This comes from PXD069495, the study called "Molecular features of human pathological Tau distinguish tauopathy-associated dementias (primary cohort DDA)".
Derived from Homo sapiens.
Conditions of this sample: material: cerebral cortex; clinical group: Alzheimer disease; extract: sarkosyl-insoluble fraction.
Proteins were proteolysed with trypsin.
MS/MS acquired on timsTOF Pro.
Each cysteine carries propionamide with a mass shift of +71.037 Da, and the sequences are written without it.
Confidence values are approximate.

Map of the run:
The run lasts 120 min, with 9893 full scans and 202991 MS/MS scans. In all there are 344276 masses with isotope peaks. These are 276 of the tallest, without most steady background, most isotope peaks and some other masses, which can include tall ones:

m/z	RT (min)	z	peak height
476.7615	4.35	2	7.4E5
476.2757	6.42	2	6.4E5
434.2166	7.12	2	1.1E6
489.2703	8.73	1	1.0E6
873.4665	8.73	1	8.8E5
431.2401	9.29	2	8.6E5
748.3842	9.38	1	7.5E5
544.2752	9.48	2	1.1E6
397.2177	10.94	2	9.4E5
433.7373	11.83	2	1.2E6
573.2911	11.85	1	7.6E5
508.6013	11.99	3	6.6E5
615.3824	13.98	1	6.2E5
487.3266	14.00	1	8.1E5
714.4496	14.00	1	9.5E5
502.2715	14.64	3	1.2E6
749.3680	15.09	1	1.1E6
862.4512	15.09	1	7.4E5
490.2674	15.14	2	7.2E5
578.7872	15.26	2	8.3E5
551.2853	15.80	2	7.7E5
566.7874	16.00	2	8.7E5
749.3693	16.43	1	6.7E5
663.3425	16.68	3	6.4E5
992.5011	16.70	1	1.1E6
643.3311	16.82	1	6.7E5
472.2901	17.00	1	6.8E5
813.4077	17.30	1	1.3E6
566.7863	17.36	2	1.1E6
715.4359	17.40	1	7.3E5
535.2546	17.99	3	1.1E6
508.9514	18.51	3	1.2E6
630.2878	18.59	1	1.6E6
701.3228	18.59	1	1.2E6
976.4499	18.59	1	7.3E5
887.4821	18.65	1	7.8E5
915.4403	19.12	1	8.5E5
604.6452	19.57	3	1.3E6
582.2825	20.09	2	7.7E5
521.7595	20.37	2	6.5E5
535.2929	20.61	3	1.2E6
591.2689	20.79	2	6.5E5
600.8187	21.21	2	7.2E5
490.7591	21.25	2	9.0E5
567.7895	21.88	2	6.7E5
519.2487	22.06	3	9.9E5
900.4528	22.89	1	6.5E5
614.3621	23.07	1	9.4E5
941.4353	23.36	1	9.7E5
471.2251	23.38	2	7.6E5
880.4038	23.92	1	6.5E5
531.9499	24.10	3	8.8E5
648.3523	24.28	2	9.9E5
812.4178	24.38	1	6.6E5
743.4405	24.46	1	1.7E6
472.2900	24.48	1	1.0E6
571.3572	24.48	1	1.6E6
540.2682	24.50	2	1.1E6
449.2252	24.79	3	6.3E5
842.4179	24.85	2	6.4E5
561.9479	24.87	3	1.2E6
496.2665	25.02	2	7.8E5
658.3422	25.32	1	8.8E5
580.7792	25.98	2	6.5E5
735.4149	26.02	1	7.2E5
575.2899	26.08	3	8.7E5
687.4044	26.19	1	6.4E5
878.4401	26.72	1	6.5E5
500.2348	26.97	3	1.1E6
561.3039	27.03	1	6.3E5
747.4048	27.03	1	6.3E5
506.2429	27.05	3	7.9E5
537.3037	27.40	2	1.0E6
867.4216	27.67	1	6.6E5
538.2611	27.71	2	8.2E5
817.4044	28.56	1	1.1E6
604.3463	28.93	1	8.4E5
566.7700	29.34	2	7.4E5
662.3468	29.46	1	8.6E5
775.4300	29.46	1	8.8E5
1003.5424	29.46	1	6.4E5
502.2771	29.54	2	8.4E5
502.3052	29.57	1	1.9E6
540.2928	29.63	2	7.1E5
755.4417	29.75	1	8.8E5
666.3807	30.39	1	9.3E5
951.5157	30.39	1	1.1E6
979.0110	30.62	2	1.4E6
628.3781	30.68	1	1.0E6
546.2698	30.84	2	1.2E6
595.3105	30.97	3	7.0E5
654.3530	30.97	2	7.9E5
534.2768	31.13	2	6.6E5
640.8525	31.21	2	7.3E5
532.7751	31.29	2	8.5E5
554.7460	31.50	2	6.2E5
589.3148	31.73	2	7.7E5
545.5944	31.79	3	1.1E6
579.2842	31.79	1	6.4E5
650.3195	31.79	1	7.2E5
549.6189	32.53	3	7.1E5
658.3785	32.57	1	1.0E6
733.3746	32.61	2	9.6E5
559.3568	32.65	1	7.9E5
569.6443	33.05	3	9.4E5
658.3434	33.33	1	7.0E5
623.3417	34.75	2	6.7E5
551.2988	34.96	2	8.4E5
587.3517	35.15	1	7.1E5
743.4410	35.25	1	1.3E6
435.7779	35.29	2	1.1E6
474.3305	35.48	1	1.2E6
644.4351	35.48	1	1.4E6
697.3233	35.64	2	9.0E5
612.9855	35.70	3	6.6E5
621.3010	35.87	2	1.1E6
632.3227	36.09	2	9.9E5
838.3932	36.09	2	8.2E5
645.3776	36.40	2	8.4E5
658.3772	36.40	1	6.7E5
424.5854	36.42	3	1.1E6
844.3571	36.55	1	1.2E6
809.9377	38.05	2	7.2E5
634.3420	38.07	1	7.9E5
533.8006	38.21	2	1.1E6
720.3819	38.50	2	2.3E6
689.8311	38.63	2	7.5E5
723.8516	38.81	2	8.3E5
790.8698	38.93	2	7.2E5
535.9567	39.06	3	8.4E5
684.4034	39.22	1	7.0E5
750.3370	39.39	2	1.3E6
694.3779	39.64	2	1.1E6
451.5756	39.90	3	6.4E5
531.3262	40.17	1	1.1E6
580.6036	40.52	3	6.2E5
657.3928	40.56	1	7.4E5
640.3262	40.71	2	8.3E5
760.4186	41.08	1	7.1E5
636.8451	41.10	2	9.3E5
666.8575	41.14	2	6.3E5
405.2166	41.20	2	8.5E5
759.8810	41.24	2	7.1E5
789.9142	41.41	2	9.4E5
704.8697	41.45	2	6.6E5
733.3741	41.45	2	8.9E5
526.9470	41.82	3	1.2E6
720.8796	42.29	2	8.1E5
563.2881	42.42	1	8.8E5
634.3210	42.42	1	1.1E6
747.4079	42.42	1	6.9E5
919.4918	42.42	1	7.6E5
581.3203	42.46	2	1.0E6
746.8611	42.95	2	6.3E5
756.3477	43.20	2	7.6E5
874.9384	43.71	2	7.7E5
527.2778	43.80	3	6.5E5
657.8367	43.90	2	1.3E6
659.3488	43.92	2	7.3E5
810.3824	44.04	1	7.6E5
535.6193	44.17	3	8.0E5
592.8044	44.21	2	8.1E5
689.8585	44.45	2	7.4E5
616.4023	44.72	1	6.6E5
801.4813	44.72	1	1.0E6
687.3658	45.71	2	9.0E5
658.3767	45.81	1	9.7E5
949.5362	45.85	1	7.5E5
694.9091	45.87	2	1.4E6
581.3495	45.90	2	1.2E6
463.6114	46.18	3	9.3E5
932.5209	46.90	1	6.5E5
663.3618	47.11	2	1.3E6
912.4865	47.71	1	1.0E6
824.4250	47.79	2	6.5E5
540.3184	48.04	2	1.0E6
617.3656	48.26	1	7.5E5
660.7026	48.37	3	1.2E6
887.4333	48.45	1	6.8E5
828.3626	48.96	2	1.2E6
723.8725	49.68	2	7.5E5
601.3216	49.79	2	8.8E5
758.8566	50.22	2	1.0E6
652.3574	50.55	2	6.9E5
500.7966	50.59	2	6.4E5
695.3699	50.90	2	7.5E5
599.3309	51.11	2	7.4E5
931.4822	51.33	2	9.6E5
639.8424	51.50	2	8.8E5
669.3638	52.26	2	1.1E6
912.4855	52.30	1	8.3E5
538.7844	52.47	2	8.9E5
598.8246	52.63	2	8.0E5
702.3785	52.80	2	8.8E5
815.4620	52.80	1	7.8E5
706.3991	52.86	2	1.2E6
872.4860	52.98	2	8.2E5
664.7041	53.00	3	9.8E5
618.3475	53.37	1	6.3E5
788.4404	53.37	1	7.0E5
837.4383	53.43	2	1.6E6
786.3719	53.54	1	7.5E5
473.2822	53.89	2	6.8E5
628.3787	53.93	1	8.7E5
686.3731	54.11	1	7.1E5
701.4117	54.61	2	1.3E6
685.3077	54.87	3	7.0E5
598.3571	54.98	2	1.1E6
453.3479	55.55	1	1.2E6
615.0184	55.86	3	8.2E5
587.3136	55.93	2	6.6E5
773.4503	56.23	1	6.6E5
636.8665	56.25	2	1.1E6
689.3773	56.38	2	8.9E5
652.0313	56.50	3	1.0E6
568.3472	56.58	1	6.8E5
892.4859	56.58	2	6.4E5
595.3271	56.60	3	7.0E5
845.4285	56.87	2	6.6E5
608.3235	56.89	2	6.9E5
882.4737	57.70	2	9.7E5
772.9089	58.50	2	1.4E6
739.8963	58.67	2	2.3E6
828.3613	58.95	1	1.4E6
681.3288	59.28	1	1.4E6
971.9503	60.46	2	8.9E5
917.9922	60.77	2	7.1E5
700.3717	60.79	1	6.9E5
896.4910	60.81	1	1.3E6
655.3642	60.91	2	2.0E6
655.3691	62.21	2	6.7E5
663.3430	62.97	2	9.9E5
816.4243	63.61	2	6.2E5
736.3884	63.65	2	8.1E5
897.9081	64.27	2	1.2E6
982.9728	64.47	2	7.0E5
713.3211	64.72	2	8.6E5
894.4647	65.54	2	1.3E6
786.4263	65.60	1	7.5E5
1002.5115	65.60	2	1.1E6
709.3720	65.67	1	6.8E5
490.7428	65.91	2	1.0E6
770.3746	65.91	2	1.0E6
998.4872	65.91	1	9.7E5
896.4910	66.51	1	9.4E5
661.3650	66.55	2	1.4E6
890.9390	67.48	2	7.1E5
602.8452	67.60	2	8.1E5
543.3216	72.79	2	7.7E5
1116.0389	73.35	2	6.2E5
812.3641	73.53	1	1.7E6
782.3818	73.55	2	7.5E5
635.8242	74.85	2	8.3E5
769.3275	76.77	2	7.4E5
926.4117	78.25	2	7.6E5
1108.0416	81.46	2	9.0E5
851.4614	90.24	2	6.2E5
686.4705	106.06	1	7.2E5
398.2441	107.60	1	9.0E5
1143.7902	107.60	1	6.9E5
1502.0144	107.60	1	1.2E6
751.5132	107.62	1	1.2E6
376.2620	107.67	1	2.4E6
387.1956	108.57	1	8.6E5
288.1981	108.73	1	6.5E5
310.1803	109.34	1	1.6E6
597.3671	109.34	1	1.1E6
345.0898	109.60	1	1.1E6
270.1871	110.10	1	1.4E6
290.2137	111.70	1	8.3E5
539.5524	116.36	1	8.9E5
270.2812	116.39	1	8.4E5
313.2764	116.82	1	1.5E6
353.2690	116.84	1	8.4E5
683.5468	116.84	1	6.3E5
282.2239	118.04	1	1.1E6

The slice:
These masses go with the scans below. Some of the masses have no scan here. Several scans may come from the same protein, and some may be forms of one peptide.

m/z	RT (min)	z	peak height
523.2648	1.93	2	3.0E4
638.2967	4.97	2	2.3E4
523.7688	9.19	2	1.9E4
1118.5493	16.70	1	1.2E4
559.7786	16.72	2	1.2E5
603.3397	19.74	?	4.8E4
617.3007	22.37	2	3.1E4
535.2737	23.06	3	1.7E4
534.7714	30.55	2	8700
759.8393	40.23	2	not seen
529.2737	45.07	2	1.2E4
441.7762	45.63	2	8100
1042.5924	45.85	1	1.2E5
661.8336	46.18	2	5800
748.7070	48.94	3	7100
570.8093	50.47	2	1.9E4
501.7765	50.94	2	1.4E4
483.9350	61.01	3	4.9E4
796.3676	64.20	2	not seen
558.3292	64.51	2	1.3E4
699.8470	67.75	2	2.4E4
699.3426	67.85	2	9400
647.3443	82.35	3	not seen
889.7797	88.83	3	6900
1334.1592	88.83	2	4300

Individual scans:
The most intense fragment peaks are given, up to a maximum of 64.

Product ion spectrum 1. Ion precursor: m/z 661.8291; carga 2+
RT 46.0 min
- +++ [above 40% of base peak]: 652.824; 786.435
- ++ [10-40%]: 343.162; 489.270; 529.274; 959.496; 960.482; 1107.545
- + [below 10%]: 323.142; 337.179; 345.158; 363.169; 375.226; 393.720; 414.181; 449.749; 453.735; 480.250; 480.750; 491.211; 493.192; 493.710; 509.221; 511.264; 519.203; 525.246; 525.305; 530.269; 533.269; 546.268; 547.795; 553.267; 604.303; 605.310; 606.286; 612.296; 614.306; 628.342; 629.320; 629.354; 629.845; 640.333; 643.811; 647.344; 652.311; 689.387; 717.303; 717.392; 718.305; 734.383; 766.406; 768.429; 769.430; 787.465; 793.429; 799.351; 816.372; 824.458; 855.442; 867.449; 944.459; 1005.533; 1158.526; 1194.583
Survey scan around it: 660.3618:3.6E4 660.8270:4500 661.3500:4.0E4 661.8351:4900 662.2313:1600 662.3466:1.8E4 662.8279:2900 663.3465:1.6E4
Annotated peaks:
m/z 375.226: y3 +LDK
m/z 489.270: y4 +N
m/z 689.387: y6 +TV
m/z 786.435: y7 +P
m/z 393.720: y7²⁺
m/z 960.482: y8 +C
m/z 480.750: y8²⁺
m/z 1107.545: y9 +F
m/z 1194.583: y10 +S
m/z 363.169: b3 +QSF
m/z 768.429: y7-H2O
m/z 345.158: b3-H2O
m/z 519.203: b4-H2O
m/z 717.303: b6-H2O
m/z 816.372: b7-H2O
m/z 1158.526: b10-H2O
m/z 652.824: prec-H2O²⁺
m/z 343.162: int(NLD)
m/z 525.305: int(PTVNL)
m/z 640.333: int(PTVNLD)
m/z 769.430: y7-H2O M+1
Best match: QSFCPTVNLDK (prob. 0.99)
Source protein: Large ribosomal subunit protein uL15 (RPL27A, P46776)

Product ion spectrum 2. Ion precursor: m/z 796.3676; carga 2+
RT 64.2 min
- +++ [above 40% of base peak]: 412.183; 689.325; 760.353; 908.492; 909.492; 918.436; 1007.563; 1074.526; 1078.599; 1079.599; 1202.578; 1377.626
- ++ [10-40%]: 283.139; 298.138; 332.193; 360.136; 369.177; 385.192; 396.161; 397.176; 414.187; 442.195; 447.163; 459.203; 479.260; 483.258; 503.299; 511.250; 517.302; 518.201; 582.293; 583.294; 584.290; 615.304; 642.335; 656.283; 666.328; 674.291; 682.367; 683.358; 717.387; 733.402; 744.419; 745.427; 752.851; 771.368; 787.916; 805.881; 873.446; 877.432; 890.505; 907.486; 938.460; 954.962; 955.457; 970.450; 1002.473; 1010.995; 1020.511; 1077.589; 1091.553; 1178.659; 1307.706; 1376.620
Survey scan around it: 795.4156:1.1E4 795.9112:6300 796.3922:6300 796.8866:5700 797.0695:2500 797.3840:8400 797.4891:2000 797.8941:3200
Annotated peaks:
m/z 332.193: y3 +NAK
m/z 479.260: y4 +F
m/z 642.335: y5 +Y
m/z 771.368: y6 +E
m/z 918.436: y7 +F
m/z 1074.526: y9 +GV
m/z 1202.578: y11 +GA
m/z 1376.620: y12 +C
m/z 752.851: y13²⁺ +Q
m/z 447.163: b4
m/z 518.201: b5 +A
m/z 674.291: b7 +GV
m/z 656.283: b7-H2O
m/z 360.136: int(QCG)
Best match: SQCGAGVFEYFNAK (prob. 0.99)
Source protein: Protein mono-ADP-ribosyltransferase PARP4 (PARP4, Q9UKK3)

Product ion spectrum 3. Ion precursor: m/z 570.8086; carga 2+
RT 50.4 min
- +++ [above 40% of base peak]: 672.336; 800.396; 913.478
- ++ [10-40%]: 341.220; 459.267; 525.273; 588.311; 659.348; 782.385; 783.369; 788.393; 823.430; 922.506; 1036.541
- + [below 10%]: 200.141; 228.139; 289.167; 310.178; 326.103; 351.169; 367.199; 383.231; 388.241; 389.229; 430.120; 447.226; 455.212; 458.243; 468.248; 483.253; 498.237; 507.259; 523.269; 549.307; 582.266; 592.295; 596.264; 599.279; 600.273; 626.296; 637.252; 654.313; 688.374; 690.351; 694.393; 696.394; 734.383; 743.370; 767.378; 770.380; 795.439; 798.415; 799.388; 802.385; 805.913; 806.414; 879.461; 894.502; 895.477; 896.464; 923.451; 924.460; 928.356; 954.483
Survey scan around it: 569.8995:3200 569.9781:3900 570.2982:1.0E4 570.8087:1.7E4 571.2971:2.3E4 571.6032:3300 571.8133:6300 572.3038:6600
Annotated peaks:
m/z 310.178: y2 +YK
m/z 367.199: y3 +G
m/z 468.248: y4 +T
m/z 525.273: y5 +G
m/z 672.336: y6 +F
m/z 800.396: y7 +Q
m/z 913.478: y8 +I
m/z 228.139: b2 +NI
m/z 341.220: b3 +I
m/z 507.259: y5-H2O
m/z 782.385: y7-H2O
m/z 783.369: y7-NH3
m/z 895.477: y8-H2O
m/z 896.464: y8-NH3
m/z 200.141: a2
Best match: NIIQFGTGYK (prob. 0.99)
Source protein: Protein mono-ADP-ribosyltransferase PARP4 (PARP4, Q9UKK3)

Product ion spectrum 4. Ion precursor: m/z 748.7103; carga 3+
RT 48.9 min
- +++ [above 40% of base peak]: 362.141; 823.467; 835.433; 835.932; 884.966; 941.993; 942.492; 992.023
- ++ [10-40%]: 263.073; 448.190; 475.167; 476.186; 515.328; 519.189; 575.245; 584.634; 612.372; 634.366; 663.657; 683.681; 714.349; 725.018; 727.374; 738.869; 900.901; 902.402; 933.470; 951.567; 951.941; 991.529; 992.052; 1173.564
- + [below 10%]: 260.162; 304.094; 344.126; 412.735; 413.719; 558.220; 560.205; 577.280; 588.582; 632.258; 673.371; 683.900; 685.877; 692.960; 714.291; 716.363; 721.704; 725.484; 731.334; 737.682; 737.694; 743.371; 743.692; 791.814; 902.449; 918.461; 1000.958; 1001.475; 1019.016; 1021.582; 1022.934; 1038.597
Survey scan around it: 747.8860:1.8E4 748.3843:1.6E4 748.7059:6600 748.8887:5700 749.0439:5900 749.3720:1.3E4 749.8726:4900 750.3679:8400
Annotated peaks:
m/z 515.328: y5
m/z 612.372: y6 +P
m/z 823.467: y8 +PN
m/z 951.567: y9 +K
m/z 1038.597: y10 +S
m/z 683.900: y13²⁺ +TNL
m/z 835.433: y15²⁺ +CE
m/z 884.966: y16²⁺ +V
m/z 941.993: y17²⁺ +N
m/z 991.529: y18²⁺ +V
m/z 263.073: b2 +DM(ox)
m/z 362.141: b3 +V
m/z 476.186: b4 +N
m/z 575.245: b5 +V
m/z 1021.582: y10-NH3
m/z 933.470: y17-NH3²⁺
m/z 344.126: b3-H2O
m/z 558.220: b5-NH3
m/z 448.190: a4
m/z 727.374: prec-CH4SO³⁺
m/z 519.189: int(CETN)
m/z 835.932: y15²⁺ M+1
m/z 942.492: y17²⁺ M+1
m/z 992.023: y18²⁺ M+1
Best match: DM(ox)VNVCETNLSKPNPPSLAK (prob. 0.99)
Source protein: Protein mono-ADP-ribosyltransferase PARP4 (PARP4, Q9UKK3)

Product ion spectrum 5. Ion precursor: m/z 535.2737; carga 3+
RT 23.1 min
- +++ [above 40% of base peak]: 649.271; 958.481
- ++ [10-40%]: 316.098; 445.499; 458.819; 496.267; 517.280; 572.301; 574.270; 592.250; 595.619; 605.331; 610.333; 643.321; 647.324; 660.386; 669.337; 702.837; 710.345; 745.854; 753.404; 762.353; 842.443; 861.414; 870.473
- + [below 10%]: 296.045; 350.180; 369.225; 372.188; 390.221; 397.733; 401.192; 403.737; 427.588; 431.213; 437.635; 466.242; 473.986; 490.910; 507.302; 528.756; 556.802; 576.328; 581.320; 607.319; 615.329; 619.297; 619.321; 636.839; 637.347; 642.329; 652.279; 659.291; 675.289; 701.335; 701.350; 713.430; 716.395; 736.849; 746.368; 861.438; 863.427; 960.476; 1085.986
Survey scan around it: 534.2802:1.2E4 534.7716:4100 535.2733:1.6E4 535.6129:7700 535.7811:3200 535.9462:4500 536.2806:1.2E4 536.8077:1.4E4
Annotated peaks:
m/z 592.250: y4
m/z 649.271: y5 +G
m/z 762.353: y6 +L
m/z 861.414: y7 +V
m/z 431.213: y7²⁺
m/z 958.481: y8 +P
m/z 572.301: y10²⁺ +GK
m/z 710.345: y12²⁺ +EM(ox)
m/z 745.854: y13²⁺ +A
m/z 372.188: b7²⁺
m/z 842.443: b8 +V
m/z 701.335: y12-H2O²⁺
m/z 736.849: y13-H2O²⁺
m/z 619.321: b12-H2O²⁺
Best match: IAEM(ox)GKPVLGENCR (prob. 0.99)
Source protein: Sodium/calcium exchanger 2 (SLC8A2, Q9UPR5)

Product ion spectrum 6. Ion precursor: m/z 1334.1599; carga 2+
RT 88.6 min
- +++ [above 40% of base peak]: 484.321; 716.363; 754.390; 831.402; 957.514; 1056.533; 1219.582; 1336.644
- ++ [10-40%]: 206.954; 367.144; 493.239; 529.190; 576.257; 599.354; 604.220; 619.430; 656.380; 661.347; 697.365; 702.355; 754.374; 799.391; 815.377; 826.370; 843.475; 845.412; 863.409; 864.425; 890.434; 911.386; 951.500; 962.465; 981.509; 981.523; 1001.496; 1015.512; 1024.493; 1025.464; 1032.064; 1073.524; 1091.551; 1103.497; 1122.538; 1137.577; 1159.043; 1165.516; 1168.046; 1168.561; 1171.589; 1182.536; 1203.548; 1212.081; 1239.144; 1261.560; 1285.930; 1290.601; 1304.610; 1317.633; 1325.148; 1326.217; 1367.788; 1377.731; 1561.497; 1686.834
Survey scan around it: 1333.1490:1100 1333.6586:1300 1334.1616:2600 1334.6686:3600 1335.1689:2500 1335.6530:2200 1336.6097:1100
Annotated peaks:
m/z 697.365: y7
m/z 754.390: y8 +G
m/z 981.509: y11 +GGL
m/z 1377.731: y15
m/z 863.409: b8
m/z 962.465: b9 +V
m/z 1219.582: b12 +GAE
m/z 1290.601: b13 +A
m/z 1686.834: b17
m/z 716.363: y16-NH3²⁺
m/z 845.412: b8-H2O
m/z 1001.496: b10-H2O
m/z 1325.148: prec-H2O²⁺
Best match: SIELDGTFVGAEAPGELGGLGPGPAEAR (prob. 0.90)
Source protein: Sodium/calcium exchanger 2 (SLC8A2, Q9UPR5)

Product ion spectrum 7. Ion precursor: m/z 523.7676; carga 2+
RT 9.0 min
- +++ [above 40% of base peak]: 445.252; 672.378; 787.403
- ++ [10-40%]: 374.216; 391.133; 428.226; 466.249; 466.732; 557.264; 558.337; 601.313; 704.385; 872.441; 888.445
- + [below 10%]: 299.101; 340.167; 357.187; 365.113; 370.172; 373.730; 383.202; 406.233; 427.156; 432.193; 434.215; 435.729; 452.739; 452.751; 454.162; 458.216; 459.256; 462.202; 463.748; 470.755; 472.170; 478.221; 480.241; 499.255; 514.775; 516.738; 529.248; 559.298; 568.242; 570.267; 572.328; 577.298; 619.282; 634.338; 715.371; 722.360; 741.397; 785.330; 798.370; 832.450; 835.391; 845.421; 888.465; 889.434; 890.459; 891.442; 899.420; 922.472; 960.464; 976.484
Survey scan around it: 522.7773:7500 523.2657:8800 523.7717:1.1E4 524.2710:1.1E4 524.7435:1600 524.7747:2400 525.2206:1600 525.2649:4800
Annotated peaks:
m/z 374.216: y3 +QAR
m/z 445.252: y4 +A
m/z 558.337: y5 +I
m/z 672.378: y6 +N
m/z 787.403: y7 +N(deam)
m/z 888.445: y8 +T
m/z 480.241: y9²⁺ +A
m/z 357.187: y3-NH3
m/z 428.226: y4-NH3
m/z 435.729: y8-H2O²⁺
m/z 472.170: b5-NH3
Best match: SATN(deam)NIAQAR (prob. 0.98)
Source protein: Guanine nucleotide-binding protein G(I)/G(S)/G(O) subunit gamma-7 (GNG7, O60262)

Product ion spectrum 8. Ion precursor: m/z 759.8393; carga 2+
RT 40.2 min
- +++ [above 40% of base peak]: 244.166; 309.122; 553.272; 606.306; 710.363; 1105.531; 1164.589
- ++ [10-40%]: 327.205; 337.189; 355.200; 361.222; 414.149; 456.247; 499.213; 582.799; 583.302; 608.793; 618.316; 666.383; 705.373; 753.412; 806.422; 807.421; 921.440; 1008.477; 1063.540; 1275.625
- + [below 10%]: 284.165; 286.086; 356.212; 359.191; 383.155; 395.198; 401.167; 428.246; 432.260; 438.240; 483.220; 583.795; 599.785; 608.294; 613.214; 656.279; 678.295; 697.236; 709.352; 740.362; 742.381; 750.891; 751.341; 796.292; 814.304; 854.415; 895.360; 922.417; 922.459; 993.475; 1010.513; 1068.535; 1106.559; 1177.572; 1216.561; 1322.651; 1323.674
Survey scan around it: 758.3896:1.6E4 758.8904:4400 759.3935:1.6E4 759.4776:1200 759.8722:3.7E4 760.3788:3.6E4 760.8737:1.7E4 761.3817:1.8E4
Annotated peaks:
m/z 361.222: y3 +SVR
m/z 432.260: y4 +A
m/z 606.306: y5 +C
m/z 705.373: y6 +V
m/z 806.422: y7 +T
m/z 921.440: y8 +D
m/z 1008.477: y9 +S
m/z 1105.531: y10 +P
m/z 553.272: y10²⁺
m/z 286.086: b2 +(pyro)-QC
m/z 414.149: b3 +Q
m/z 814.304: b7
m/z 395.198: y7-NH3²⁺
m/z 1216.561: y11-NH3
m/z 608.294: y11-H2O²⁺
m/z 608.793: y11-NH3²⁺
m/z 796.292: b7-H2O
m/z 895.360: b8-H2O
m/z 401.167: int(PSDT)
m/z 807.421: y7 M+1
Best match: (pyro)-QCQPSDTVCASVR (prob. 0.99)
Source protein: Lymphocyte antigen 6H (LY6H, O94772)
Further peaks fit a co-eluting peptide: VPSAPGQESPIPDPK [z=2] - y2 244.166, b4 355.200, y3 359.191, y4 456.247, y6 666.383, y7 753.412, y9 1010.513, b11 1063.540, y11 1164.589, b13 1275.625

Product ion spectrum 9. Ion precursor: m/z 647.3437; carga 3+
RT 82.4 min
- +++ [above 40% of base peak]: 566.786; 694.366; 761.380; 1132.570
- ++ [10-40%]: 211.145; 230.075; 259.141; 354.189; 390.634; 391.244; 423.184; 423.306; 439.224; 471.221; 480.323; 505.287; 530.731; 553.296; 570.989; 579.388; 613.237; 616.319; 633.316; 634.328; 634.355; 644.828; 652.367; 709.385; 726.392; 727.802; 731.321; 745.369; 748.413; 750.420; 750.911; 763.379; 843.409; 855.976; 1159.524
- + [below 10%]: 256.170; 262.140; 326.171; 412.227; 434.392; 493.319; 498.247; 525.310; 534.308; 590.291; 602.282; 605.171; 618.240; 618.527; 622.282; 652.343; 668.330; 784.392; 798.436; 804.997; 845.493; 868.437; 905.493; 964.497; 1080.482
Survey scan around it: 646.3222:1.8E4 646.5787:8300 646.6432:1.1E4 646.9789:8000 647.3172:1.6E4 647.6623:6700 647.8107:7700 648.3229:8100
Annotated peaks:
m/z 262.140: y2 +DK
m/z 634.355: y5 +PFK
m/z 439.224: y7²⁺ +EN
m/z 1132.570: y10 +PAS
m/z 566.786: y10²⁺
m/z 616.319: y11²⁺ +V
m/z 644.828: y12²⁺ +G
m/z 694.366: y13²⁺ +V
m/z 750.911: y14²⁺ +L
m/z 855.976: y16²⁺ +PL
m/z 570.989: y16³⁺
m/z 230.075: b2 +ND
m/z 553.296: b5 +PLL
m/z 652.367: b6 +V
m/z 709.385: b7 +G
m/z 905.493: b9 +VP
m/z 798.436: y15-H2O²⁺
m/z 423.184: b4-NH3
m/z 326.171: int(DPL)
m/z 579.388: int(PLLVGV)
Best match: NDPLLVGVPASENPFKDK (prob. 0.99)
Source protein: Guanine nucleotide-binding protein G(I)/G(S)/G(O) subunit gamma-7 (GNG7, O60262)

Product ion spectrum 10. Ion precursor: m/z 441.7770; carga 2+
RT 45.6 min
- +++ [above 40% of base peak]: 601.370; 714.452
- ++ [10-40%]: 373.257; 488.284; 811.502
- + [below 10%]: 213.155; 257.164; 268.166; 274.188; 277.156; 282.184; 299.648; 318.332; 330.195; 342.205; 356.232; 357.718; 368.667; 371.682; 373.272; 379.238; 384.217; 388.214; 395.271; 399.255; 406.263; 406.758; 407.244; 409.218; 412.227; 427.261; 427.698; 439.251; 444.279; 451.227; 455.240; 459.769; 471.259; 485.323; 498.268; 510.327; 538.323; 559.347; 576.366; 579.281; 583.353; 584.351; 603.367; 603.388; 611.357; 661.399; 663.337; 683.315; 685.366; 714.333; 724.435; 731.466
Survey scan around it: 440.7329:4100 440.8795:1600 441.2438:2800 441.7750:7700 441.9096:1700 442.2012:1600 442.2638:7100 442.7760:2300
Annotated peaks:
m/z 274.188: y2 +VR
m/z 373.257: y3 +V
m/z 488.284: y4 +D
m/z 601.370: y5 +I
m/z 714.452: y6 +I
m/z 811.502: y7 +P
m/z 406.263: y7²⁺
m/z 282.184: b3 +API
m/z 395.271: b4 +I
m/z 257.164: y2-NH3
m/z 356.232: y3-NH3
m/z 471.259: y4-NH3
m/z 583.353: y5-H2O
m/z 584.351: y5-NH3
m/z 342.205: int(IID)
m/z 538.323: int(PIIDV)
Best match: APIIDVVR (prob. 0.99)
Source protein: Large ribosomal subunit protein uL15 (RPL27A, P46776)

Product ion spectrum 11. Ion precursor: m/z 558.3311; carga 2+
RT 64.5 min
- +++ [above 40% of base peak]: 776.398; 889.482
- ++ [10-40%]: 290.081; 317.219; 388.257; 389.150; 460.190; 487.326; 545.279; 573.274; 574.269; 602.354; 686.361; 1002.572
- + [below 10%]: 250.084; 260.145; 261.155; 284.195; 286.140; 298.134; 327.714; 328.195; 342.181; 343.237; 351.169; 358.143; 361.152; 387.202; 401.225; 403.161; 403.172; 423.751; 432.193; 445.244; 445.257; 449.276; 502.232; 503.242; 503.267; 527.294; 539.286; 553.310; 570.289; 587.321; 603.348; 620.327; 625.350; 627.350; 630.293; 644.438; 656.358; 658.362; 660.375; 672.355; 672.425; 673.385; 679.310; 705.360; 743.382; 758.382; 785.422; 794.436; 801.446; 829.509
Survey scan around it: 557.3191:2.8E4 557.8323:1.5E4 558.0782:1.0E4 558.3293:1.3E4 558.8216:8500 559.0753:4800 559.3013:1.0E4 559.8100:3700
Annotated peaks:
m/z 317.219: y3 +LGK
m/z 388.257: y4 +A
m/z 487.326: y5 +V
m/z 602.354: y6 +D
m/z 776.398: y7 +C
m/z 889.482: y8 +I
m/z 445.244: y8²⁺
m/z 1002.572: y9 +L
m/z 758.382: y7-H2O
m/z 284.195: int(VAL)
m/z 286.140: int(DVA)
m/z 290.081: int(CD)
m/z 389.150: int(CDV)
m/z 401.225: int(LIC)
m/z 460.190: int(CDVA)
m/z 502.232: int(ICDV)
Best match: LLICDVALGK (prob. 0.99)
Source protein: Protein mono-ADP-ribosyltransferase PARP4 (PARP4, Q9UKK3)

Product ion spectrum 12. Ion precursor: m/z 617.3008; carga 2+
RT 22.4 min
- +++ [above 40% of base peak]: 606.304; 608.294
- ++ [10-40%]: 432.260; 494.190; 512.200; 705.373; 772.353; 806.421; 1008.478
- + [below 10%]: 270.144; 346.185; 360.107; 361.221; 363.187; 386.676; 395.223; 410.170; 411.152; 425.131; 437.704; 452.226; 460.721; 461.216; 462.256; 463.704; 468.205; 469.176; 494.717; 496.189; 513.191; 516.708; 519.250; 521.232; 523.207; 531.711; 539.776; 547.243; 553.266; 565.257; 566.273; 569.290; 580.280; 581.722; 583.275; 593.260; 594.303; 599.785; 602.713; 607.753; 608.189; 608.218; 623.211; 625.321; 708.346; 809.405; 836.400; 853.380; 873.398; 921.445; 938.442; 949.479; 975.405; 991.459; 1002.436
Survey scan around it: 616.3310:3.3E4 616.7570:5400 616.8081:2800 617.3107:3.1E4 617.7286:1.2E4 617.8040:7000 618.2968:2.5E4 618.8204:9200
Compared with scan 8, the neutral mass is about 285.08 Da lighter. Recurring here: that scan's y3, y4, y5, y6, y7, y8, y9 and y10²⁺.
Annotated peaks:
m/z 361.221: y3 +SVR
m/z 432.260: y4 +A
m/z 606.304: y5 +C
m/z 705.373: y6 +V
m/z 806.421: y7 +T
m/z 921.445: y8 +D
m/z 1008.478: y9 +S
m/z 553.266: y10²⁺ +P
m/z 452.226: y8-H2O²⁺
m/z 991.459: y9-NH3
m/z 410.170: b4-H2O
m/z 411.152: b4-NH3
m/z 512.200: b5-NH3
m/z 608.294: prec-H2O²⁺
Best match: QPSDTVCASVR (prob. 0.99)
Source protein: Lymphocyte antigen 6H (LY6H, O94772)

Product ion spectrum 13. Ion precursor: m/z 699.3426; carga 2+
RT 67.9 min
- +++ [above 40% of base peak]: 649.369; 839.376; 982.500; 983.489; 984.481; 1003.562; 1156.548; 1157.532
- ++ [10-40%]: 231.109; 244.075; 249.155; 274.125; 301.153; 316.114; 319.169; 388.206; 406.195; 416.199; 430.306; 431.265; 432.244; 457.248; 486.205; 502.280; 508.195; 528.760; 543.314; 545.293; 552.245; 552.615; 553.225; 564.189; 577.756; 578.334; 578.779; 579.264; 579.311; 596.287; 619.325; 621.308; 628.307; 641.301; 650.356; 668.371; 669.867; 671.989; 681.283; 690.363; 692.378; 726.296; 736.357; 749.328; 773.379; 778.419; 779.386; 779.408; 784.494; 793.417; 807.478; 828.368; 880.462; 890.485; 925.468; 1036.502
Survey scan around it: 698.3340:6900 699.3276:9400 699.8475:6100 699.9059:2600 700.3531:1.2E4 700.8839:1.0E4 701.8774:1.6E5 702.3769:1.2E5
Annotated peaks:
m/z 431.265: y4
m/z 578.334: y5 +F
m/z 649.369: y6 +A
m/z 778.419: y7 +E
m/z 925.468: y8 +F
m/z 982.500: y9 +G
m/z 1156.548: y10 +C
m/z 578.779: y10²⁺
m/z 628.307: y11²⁺ +V
m/z 416.199: b4
m/z 749.328: b7 +GFE
m/z 301.153: y3-NH3
Best match: AAVCGFEAFINGK (prob. 0.90)
Source protein: Protein mono-ADP-ribosyltransferase PARP4 (PARP4, Q9UKK3)

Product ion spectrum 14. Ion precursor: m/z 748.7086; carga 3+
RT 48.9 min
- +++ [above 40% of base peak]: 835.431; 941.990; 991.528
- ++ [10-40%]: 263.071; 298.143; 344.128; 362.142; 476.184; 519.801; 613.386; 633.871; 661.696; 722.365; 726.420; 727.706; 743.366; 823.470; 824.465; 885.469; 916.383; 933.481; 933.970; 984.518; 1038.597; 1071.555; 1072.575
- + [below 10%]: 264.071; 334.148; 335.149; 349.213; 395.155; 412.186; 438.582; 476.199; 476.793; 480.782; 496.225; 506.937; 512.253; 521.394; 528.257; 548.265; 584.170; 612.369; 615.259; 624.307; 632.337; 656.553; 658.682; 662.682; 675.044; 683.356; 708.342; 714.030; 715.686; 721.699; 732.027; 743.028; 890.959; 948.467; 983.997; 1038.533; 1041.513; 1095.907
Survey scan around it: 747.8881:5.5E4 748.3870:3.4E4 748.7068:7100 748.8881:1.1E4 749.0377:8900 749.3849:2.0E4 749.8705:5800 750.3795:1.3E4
Same precursor as scan 4 and at about the same time. The peaks in common include scan 4's b3, b4, y6, y8, y10, y15²⁺, y17²⁺ and y18²⁺.
Annotated peaks:
m/z 612.369: y6
m/z 726.420: y7 +N
m/z 823.470: y8 +P
m/z 1038.597: y10 +SK
m/z 519.801: y10²⁺
m/z 835.431: y15²⁺
m/z 941.990: y17²⁺ +NV
m/z 991.528: y18²⁺ +V
m/z 263.071: b2 +DM(ox)
m/z 362.142: b3 +V
m/z 476.184: b4 +N
m/z 933.481: y17-NH3²⁺
m/z 298.143: b3-CH4SO
m/z 344.128: b3-H2O
m/z 412.186: b4-CH4SO
m/z 334.148: a3
m/z 743.028: prec-NH3³⁺
m/z 743.366: prec-NH3³⁺ M+1
Best match: DM(ox)VNVCETNLSKPNPPSLAK (prob. 0.90)
Source protein: Protein mono-ADP-ribosyltransferase PARP4 (PARP4, Q9UKK3)

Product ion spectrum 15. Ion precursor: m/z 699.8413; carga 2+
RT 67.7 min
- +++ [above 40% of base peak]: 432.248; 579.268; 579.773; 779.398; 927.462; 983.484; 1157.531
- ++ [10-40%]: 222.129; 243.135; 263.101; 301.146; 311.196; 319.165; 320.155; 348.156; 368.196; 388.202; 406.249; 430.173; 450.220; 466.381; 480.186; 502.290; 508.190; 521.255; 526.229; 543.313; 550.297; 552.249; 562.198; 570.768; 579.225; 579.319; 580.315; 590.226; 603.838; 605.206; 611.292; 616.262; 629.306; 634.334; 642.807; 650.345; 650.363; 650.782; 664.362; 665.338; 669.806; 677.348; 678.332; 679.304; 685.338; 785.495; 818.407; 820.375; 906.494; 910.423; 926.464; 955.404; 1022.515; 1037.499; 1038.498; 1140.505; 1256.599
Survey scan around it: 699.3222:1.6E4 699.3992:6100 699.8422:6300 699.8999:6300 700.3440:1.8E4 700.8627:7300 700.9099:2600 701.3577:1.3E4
Relative to scan 13, the neutral mass is about 1.00 Da heavier. Moved by the same mass, divided by the ion's charge: scan 13's y5 to 579.319, y8 to 926.464, y9 to 983.484, y10 to 1157.531, y10²⁺ to 579.268.
Annotated peaks:
m/z 319.165: y3 +N(deam)GK
m/z 432.248: y4 +I
m/z 579.319: y5 +F
m/z 650.345: y6 +A
m/z 779.398: y7 +E
m/z 926.464: y8 +F
m/z 983.484: y9 +G
m/z 1157.531: y10 +C
m/z 579.268: y10²⁺
m/z 1256.599: y11 +V
m/z 820.375: b8
m/z 1140.505: y10-NH3
m/z 348.156: int(FEA)
m/z 508.190: int(CGFE)
Best match: AAVCGFEAFIN(deam)GK (prob. 0.95)
Source protein: Protein mono-ADP-ribosyltransferase PARP4 (PARP4, Q9UKK3)

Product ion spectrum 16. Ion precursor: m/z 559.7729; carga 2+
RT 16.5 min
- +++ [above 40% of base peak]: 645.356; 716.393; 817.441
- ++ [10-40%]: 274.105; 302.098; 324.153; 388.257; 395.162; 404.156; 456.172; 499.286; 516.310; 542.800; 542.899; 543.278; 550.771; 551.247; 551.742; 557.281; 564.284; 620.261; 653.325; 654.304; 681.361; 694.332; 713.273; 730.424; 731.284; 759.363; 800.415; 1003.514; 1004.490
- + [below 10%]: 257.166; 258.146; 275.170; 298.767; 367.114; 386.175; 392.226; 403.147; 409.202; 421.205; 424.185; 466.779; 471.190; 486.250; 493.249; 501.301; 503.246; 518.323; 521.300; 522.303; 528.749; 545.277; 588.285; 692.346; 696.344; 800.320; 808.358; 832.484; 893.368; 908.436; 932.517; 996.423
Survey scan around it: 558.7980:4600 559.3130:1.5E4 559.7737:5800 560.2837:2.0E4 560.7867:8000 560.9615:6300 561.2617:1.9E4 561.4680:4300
Annotated peaks:
m/z 275.170: y2 +QK
m/z 388.257: y3 +L
m/z 516.310: y4 +Q
m/z 645.356: y5 +E
m/z 716.393: y6 +A
m/z 817.441: y7 +T
m/z 1003.514: y9 +GE
m/z 302.098: b3 +N(deam)GE
m/z 403.147: b4 +T
m/z 731.284: b7 +AEQ
m/z 258.146: y2-NH3
m/z 499.286: y4-NH3
m/z 800.415: y7-NH3
m/z 493.249: y9-H2O²⁺
m/z 456.172: b5-H2O
m/z 713.273: b7-H2O
m/z 274.105: a3
m/z 550.771: prec-H2O²⁺
Best match: N(deam)GETAEQLQK (prob. 0.98)
Source protein: Protein mono-ADP-ribosyltransferase PARP4 (PARP4, Q9UKK3)

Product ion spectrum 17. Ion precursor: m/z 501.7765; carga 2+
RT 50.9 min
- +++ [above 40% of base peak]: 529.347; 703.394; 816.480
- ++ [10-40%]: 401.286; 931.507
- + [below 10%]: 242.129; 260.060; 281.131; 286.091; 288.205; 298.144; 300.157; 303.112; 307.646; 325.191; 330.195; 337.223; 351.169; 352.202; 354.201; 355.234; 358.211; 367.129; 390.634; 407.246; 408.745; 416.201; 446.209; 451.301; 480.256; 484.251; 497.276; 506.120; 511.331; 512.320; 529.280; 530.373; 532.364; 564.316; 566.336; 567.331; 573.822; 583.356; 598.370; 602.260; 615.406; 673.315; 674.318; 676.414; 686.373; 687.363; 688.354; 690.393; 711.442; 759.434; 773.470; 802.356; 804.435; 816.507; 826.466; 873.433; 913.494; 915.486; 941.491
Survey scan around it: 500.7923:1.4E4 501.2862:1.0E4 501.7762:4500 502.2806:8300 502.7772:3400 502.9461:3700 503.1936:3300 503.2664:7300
Annotated peaks:
m/z 288.205: y2 +IR
m/z 401.286: y3 +L
m/z 529.347: y4 +Q
m/z 703.394: y5 +C
m/z 352.202: y5²⁺
m/z 816.480: y6 +L
m/z 408.745: y6²⁺
m/z 931.507: y7 +D
m/z 300.157: b3 +ADL
m/z 602.260: b5 +CQ
m/z 512.320: y4-NH3
m/z 686.373: y5-NH3
m/z 913.494: y7-H2O
m/z 303.112: int(CQ)
m/z 355.234: int(QLI)
m/z 416.201: int(LCQ)
m/z 529.280: int(LCQL)
Best match: ADLCQLIR (prob. 0.99)
Source protein: Protein mono-ADP-ribosyltransferase PARP4 (PARP4, Q9UKK3)

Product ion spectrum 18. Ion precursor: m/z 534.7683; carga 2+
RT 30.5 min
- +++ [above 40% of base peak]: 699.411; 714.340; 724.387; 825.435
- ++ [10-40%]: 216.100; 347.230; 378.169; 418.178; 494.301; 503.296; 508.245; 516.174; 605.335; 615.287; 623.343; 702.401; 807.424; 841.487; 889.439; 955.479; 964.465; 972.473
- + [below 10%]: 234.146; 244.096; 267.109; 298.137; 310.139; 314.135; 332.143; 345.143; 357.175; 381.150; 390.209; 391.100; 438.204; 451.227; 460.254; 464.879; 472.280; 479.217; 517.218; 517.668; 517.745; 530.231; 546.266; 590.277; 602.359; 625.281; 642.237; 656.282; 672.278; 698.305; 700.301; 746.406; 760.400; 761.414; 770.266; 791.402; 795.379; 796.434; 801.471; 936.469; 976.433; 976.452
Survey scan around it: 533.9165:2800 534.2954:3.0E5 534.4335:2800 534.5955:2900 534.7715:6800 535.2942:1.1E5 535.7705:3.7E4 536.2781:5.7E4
Annotated peaks:
m/z 234.146: y2 +SK
m/z 347.230: y3 +L
m/z 494.301: y4 +F
m/z 623.343: y5 +E
m/z 724.387: y6 +T
m/z 825.435: y7 +T
m/z 244.096: b2 +NE
m/z 345.143: b3 +T
m/z 605.335: y5-H2O
m/z 807.424: y7-H2O
m/z 936.469: y8-H2O
m/z 216.100: a2
m/z 378.169: int(TEF)
m/z 479.217: int(TTEF)
Best match: NETTEFLSK (prob. 0.99)
Source protein: Protein mono-ADP-ribosyltransferase PARP4 (PARP4, Q9UKK3)

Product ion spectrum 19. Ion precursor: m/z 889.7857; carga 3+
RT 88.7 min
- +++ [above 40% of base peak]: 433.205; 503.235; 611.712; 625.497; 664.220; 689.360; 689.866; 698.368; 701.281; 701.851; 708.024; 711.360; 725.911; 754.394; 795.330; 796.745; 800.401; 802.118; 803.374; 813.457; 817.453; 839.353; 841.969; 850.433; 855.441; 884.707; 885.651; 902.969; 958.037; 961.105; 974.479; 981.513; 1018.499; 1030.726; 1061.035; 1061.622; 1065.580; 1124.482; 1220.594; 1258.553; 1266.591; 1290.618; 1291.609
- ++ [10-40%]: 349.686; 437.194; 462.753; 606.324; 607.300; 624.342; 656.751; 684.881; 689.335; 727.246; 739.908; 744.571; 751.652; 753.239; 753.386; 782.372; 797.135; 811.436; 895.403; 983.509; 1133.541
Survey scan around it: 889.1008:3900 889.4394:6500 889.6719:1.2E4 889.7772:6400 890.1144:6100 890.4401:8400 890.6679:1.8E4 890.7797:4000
Same neutral mass as scan 6, at another charge and at about the same time. Recurring here: that scan's b13, y8 and y11.
Annotated peaks:
m/z 754.394: y8
m/z 462.753: y10²⁺ +GL
m/z 981.513: y11 +G
m/z 689.360: y15²⁺
m/z 902.969: y20²⁺
m/z 1290.618: b13
m/z 850.433: y9-NH3
m/z 1018.499: y22-NH3²⁺
m/z 689.866: y15²⁺ M+1
Best match: SIELDGTFVGAEAPGELGGLGPGPAEAR (prob. 0.60)
Source protein: Sodium/calcium exchanger 2 (SLC8A2, Q9UPR5), if the peptide is right

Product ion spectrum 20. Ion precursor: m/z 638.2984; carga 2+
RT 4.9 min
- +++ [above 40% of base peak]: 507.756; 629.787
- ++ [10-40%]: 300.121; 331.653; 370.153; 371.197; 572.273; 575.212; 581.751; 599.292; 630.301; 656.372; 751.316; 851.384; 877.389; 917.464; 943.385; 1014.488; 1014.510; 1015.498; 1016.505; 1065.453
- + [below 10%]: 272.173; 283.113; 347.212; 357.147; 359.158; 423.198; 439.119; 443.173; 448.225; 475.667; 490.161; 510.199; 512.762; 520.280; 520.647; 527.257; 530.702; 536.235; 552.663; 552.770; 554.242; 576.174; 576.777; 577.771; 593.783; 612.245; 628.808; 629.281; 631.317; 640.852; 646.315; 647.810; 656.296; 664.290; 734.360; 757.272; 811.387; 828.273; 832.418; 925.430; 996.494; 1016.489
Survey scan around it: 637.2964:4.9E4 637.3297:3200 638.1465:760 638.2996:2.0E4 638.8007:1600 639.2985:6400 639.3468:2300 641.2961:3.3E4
Annotated peaks:
m/z 656.372: y6
m/z 917.464: y8 +SC
m/z 1014.510: y9 +P
m/z 507.756: y9²⁺
m/z 757.272: b6
m/z 943.385: b8 +SV
m/z 996.494: y9-H2O
m/z 629.281: prec-H2O²⁺
m/z 629.787: prec-NH3²⁺
Best match: CSPSCHSVSVK (prob. 0.99)
Source protein: Protein mono-ADP-ribosyltransferase PARP4 (PARP4, Q9UKK3)

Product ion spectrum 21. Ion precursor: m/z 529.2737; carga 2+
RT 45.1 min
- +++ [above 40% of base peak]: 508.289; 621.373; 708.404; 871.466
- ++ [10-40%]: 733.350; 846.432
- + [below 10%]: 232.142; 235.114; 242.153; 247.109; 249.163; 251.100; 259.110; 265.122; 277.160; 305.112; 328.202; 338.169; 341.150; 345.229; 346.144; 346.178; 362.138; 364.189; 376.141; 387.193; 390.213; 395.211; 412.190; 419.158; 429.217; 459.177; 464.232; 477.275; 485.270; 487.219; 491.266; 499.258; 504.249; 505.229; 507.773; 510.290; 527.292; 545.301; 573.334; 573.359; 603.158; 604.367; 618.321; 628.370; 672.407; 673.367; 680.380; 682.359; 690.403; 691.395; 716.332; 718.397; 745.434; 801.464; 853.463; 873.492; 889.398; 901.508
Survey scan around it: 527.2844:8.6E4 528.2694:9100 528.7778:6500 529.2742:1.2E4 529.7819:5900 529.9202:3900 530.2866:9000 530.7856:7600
Annotated peaks:
m/z 232.142: y2 +GR
m/z 345.229: y3 +I
m/z 508.289: y4 +Y
m/z 621.373: y5 +L
m/z 708.404: y6 +S
m/z 871.466: y7 +Y
m/z 328.202: y3-NH3
m/z 491.266: y4-NH3
m/z 690.403: y6-H2O
m/z 853.463: y7-H2O
m/z 419.158: b4-H2O
m/z 346.178: int(YSL-H2O)
m/z 364.189: int(YSL)
m/z 477.275: int(SLYI)
Best match: GEYSLYIGR (prob. 0.99)
Source protein: Serum amyloid P-component (APCS, P02743)

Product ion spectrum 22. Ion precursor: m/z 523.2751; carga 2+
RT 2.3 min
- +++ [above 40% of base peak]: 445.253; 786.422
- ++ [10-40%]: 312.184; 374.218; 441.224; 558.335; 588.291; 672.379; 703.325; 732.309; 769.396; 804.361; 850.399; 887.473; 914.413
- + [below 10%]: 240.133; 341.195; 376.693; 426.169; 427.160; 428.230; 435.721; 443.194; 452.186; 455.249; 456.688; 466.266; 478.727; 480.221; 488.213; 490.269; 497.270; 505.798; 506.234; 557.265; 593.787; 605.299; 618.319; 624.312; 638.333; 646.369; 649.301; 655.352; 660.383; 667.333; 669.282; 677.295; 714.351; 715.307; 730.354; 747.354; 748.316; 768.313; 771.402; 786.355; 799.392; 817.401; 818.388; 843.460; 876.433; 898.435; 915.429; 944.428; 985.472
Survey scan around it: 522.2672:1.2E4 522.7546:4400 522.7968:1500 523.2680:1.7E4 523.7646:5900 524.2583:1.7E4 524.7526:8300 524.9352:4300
Relative to scan 7, this peptide measures about 0.99 Da lighter. Recurring here: that scan's y3, y4, y5 and y6. Moved by the same mass: scan 7's y7 to 786.422, y8 to 887.473.
Annotated peaks:
m/z 374.218: y3 +QAR
m/z 445.253: y4 +A
m/z 558.335: y5 +I
m/z 672.379: y6 +N
m/z 786.422: y7 +N
m/z 887.473: y8 +T
m/z 488.213: b5
m/z 428.230: y4-NH3
m/z 655.352: y6-NH3
m/z 769.396: y7-NH3
m/z 435.721: y8-NH3²⁺
Best match: SATNNIAQAR (prob. 0.99)
Source protein: Guanine nucleotide-binding protein G(I)/G(S)/G(O) subunit gamma-7 (GNG7, O60262)

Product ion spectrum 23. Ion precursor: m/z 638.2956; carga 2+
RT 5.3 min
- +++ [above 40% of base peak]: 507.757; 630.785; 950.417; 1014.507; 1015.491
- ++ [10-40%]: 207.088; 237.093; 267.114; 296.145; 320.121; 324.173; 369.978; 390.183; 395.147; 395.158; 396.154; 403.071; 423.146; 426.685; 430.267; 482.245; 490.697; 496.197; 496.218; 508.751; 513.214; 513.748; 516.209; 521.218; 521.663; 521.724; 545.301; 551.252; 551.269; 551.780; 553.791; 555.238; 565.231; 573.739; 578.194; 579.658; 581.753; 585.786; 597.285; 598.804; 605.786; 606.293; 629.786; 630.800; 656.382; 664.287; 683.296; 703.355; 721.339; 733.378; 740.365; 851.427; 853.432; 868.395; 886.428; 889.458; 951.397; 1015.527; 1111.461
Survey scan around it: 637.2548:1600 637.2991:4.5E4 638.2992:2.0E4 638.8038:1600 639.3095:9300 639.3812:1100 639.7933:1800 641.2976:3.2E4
Annotated peaks:
m/z 656.382: y6
m/z 1014.507: y9 +PSC
m/z 507.757: y9²⁺
m/z 551.269: y10²⁺ +S
m/z 565.231: b10²⁺
m/z 1111.461: b10-H2O
m/z 629.786: prec-NH3²⁺
Best match: CSPSCHSVSVK (prob. 0.45)
Source protein: Protein mono-ADP-ribosyltransferase PARP4 (PARP4, Q9UKK3), if the peptide is right

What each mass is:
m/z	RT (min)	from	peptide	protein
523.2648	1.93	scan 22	SATNNIAQAR	GNG7
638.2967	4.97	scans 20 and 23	CSPSCHSVSVK	PARP4
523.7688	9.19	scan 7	SATN(deam)NIAQAR	GNG7
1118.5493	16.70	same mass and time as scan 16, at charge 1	N(deam)GETAEQLQK	PARP4
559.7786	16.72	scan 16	N(deam)GETAEQLQK	PARP4
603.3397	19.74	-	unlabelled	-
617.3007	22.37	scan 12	QPSDTVCASVR	LY6H
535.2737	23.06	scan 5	IAEM(ox)GKPVLGENCR	SLC8A2
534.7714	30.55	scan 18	NETTEFLSK	PARP4
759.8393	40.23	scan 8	(pyro)-QCQPSDTVCASVR	LY6H
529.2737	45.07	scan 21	GEYSLYIGR	APCS
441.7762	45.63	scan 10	APIIDVVR	RPL27A
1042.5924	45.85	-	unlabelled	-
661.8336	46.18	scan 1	QSFCPTVNLDK	RPL27A
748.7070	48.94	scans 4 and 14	DM(ox)VNVCETNLSKPNPPSLAK	PARP4
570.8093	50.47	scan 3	NIIQFGTGYK	PARP4
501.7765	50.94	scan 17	ADLCQLIR	PARP4
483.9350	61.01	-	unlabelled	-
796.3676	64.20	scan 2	SQCGAGVFEYFNAK	PARP4
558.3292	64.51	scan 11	LLICDVALGK	PARP4
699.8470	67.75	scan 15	AAVCGFEAFIN(deam)GK	PARP4
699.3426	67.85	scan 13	AAVCGFEAFINGK	PARP4
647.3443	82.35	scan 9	NDPLLVGVPASENPFKDK	GNG7
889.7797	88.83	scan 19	SIELDGTFVGAEAPGELGGLGPGPAEAR (uncertain)	SLC8A2, if the peptide is right
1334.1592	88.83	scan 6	SIELDGTFVGAEAPGELGGLGPGPAEAR	SLC8A2

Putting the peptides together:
- Scans 1 and 10: 2 peptides of Large ribosomal subunit protein uL15 (RPL27A, P46776). These scans cover residues 67-77 and 98-105 of its 148 residues.
- Scans 2, 3, 4, 11, 13, 14, 15, 16, 17, 18 and 20: 9 peptides of Protein mono-ADP-ribosyltransferase PARP4 (PARP4, Q9UKK3). These scans cover residues 310-319, 347-374, 421-429, 500-509, 665-677, 913-922, 1017-1030 and 1047-1057 of its 1724 residues. Scan 23 may belong here too.
- Scans 5 and 6: 2 peptides of Sodium/calcium exchanger 2 (SLC8A2, Q9UPR5). These scans cover residues 279-306 and 645-658 of its 921 residues. Scan 19 may belong here too.
- Scans 7, 9 and 22: 2 peptides of Guanine nucleotide-binding protein G(I)/G(S)/G(O) subunit gamma-7 (GNG7, O60262). These scans cover residues 2-11 and 45-62 of its 68 residues.
- Scans 8 and 12: 2 peptides of Lymphocyte antigen 6H (LY6H, O94772). These scans cover residues 44-56 of its 140 residues.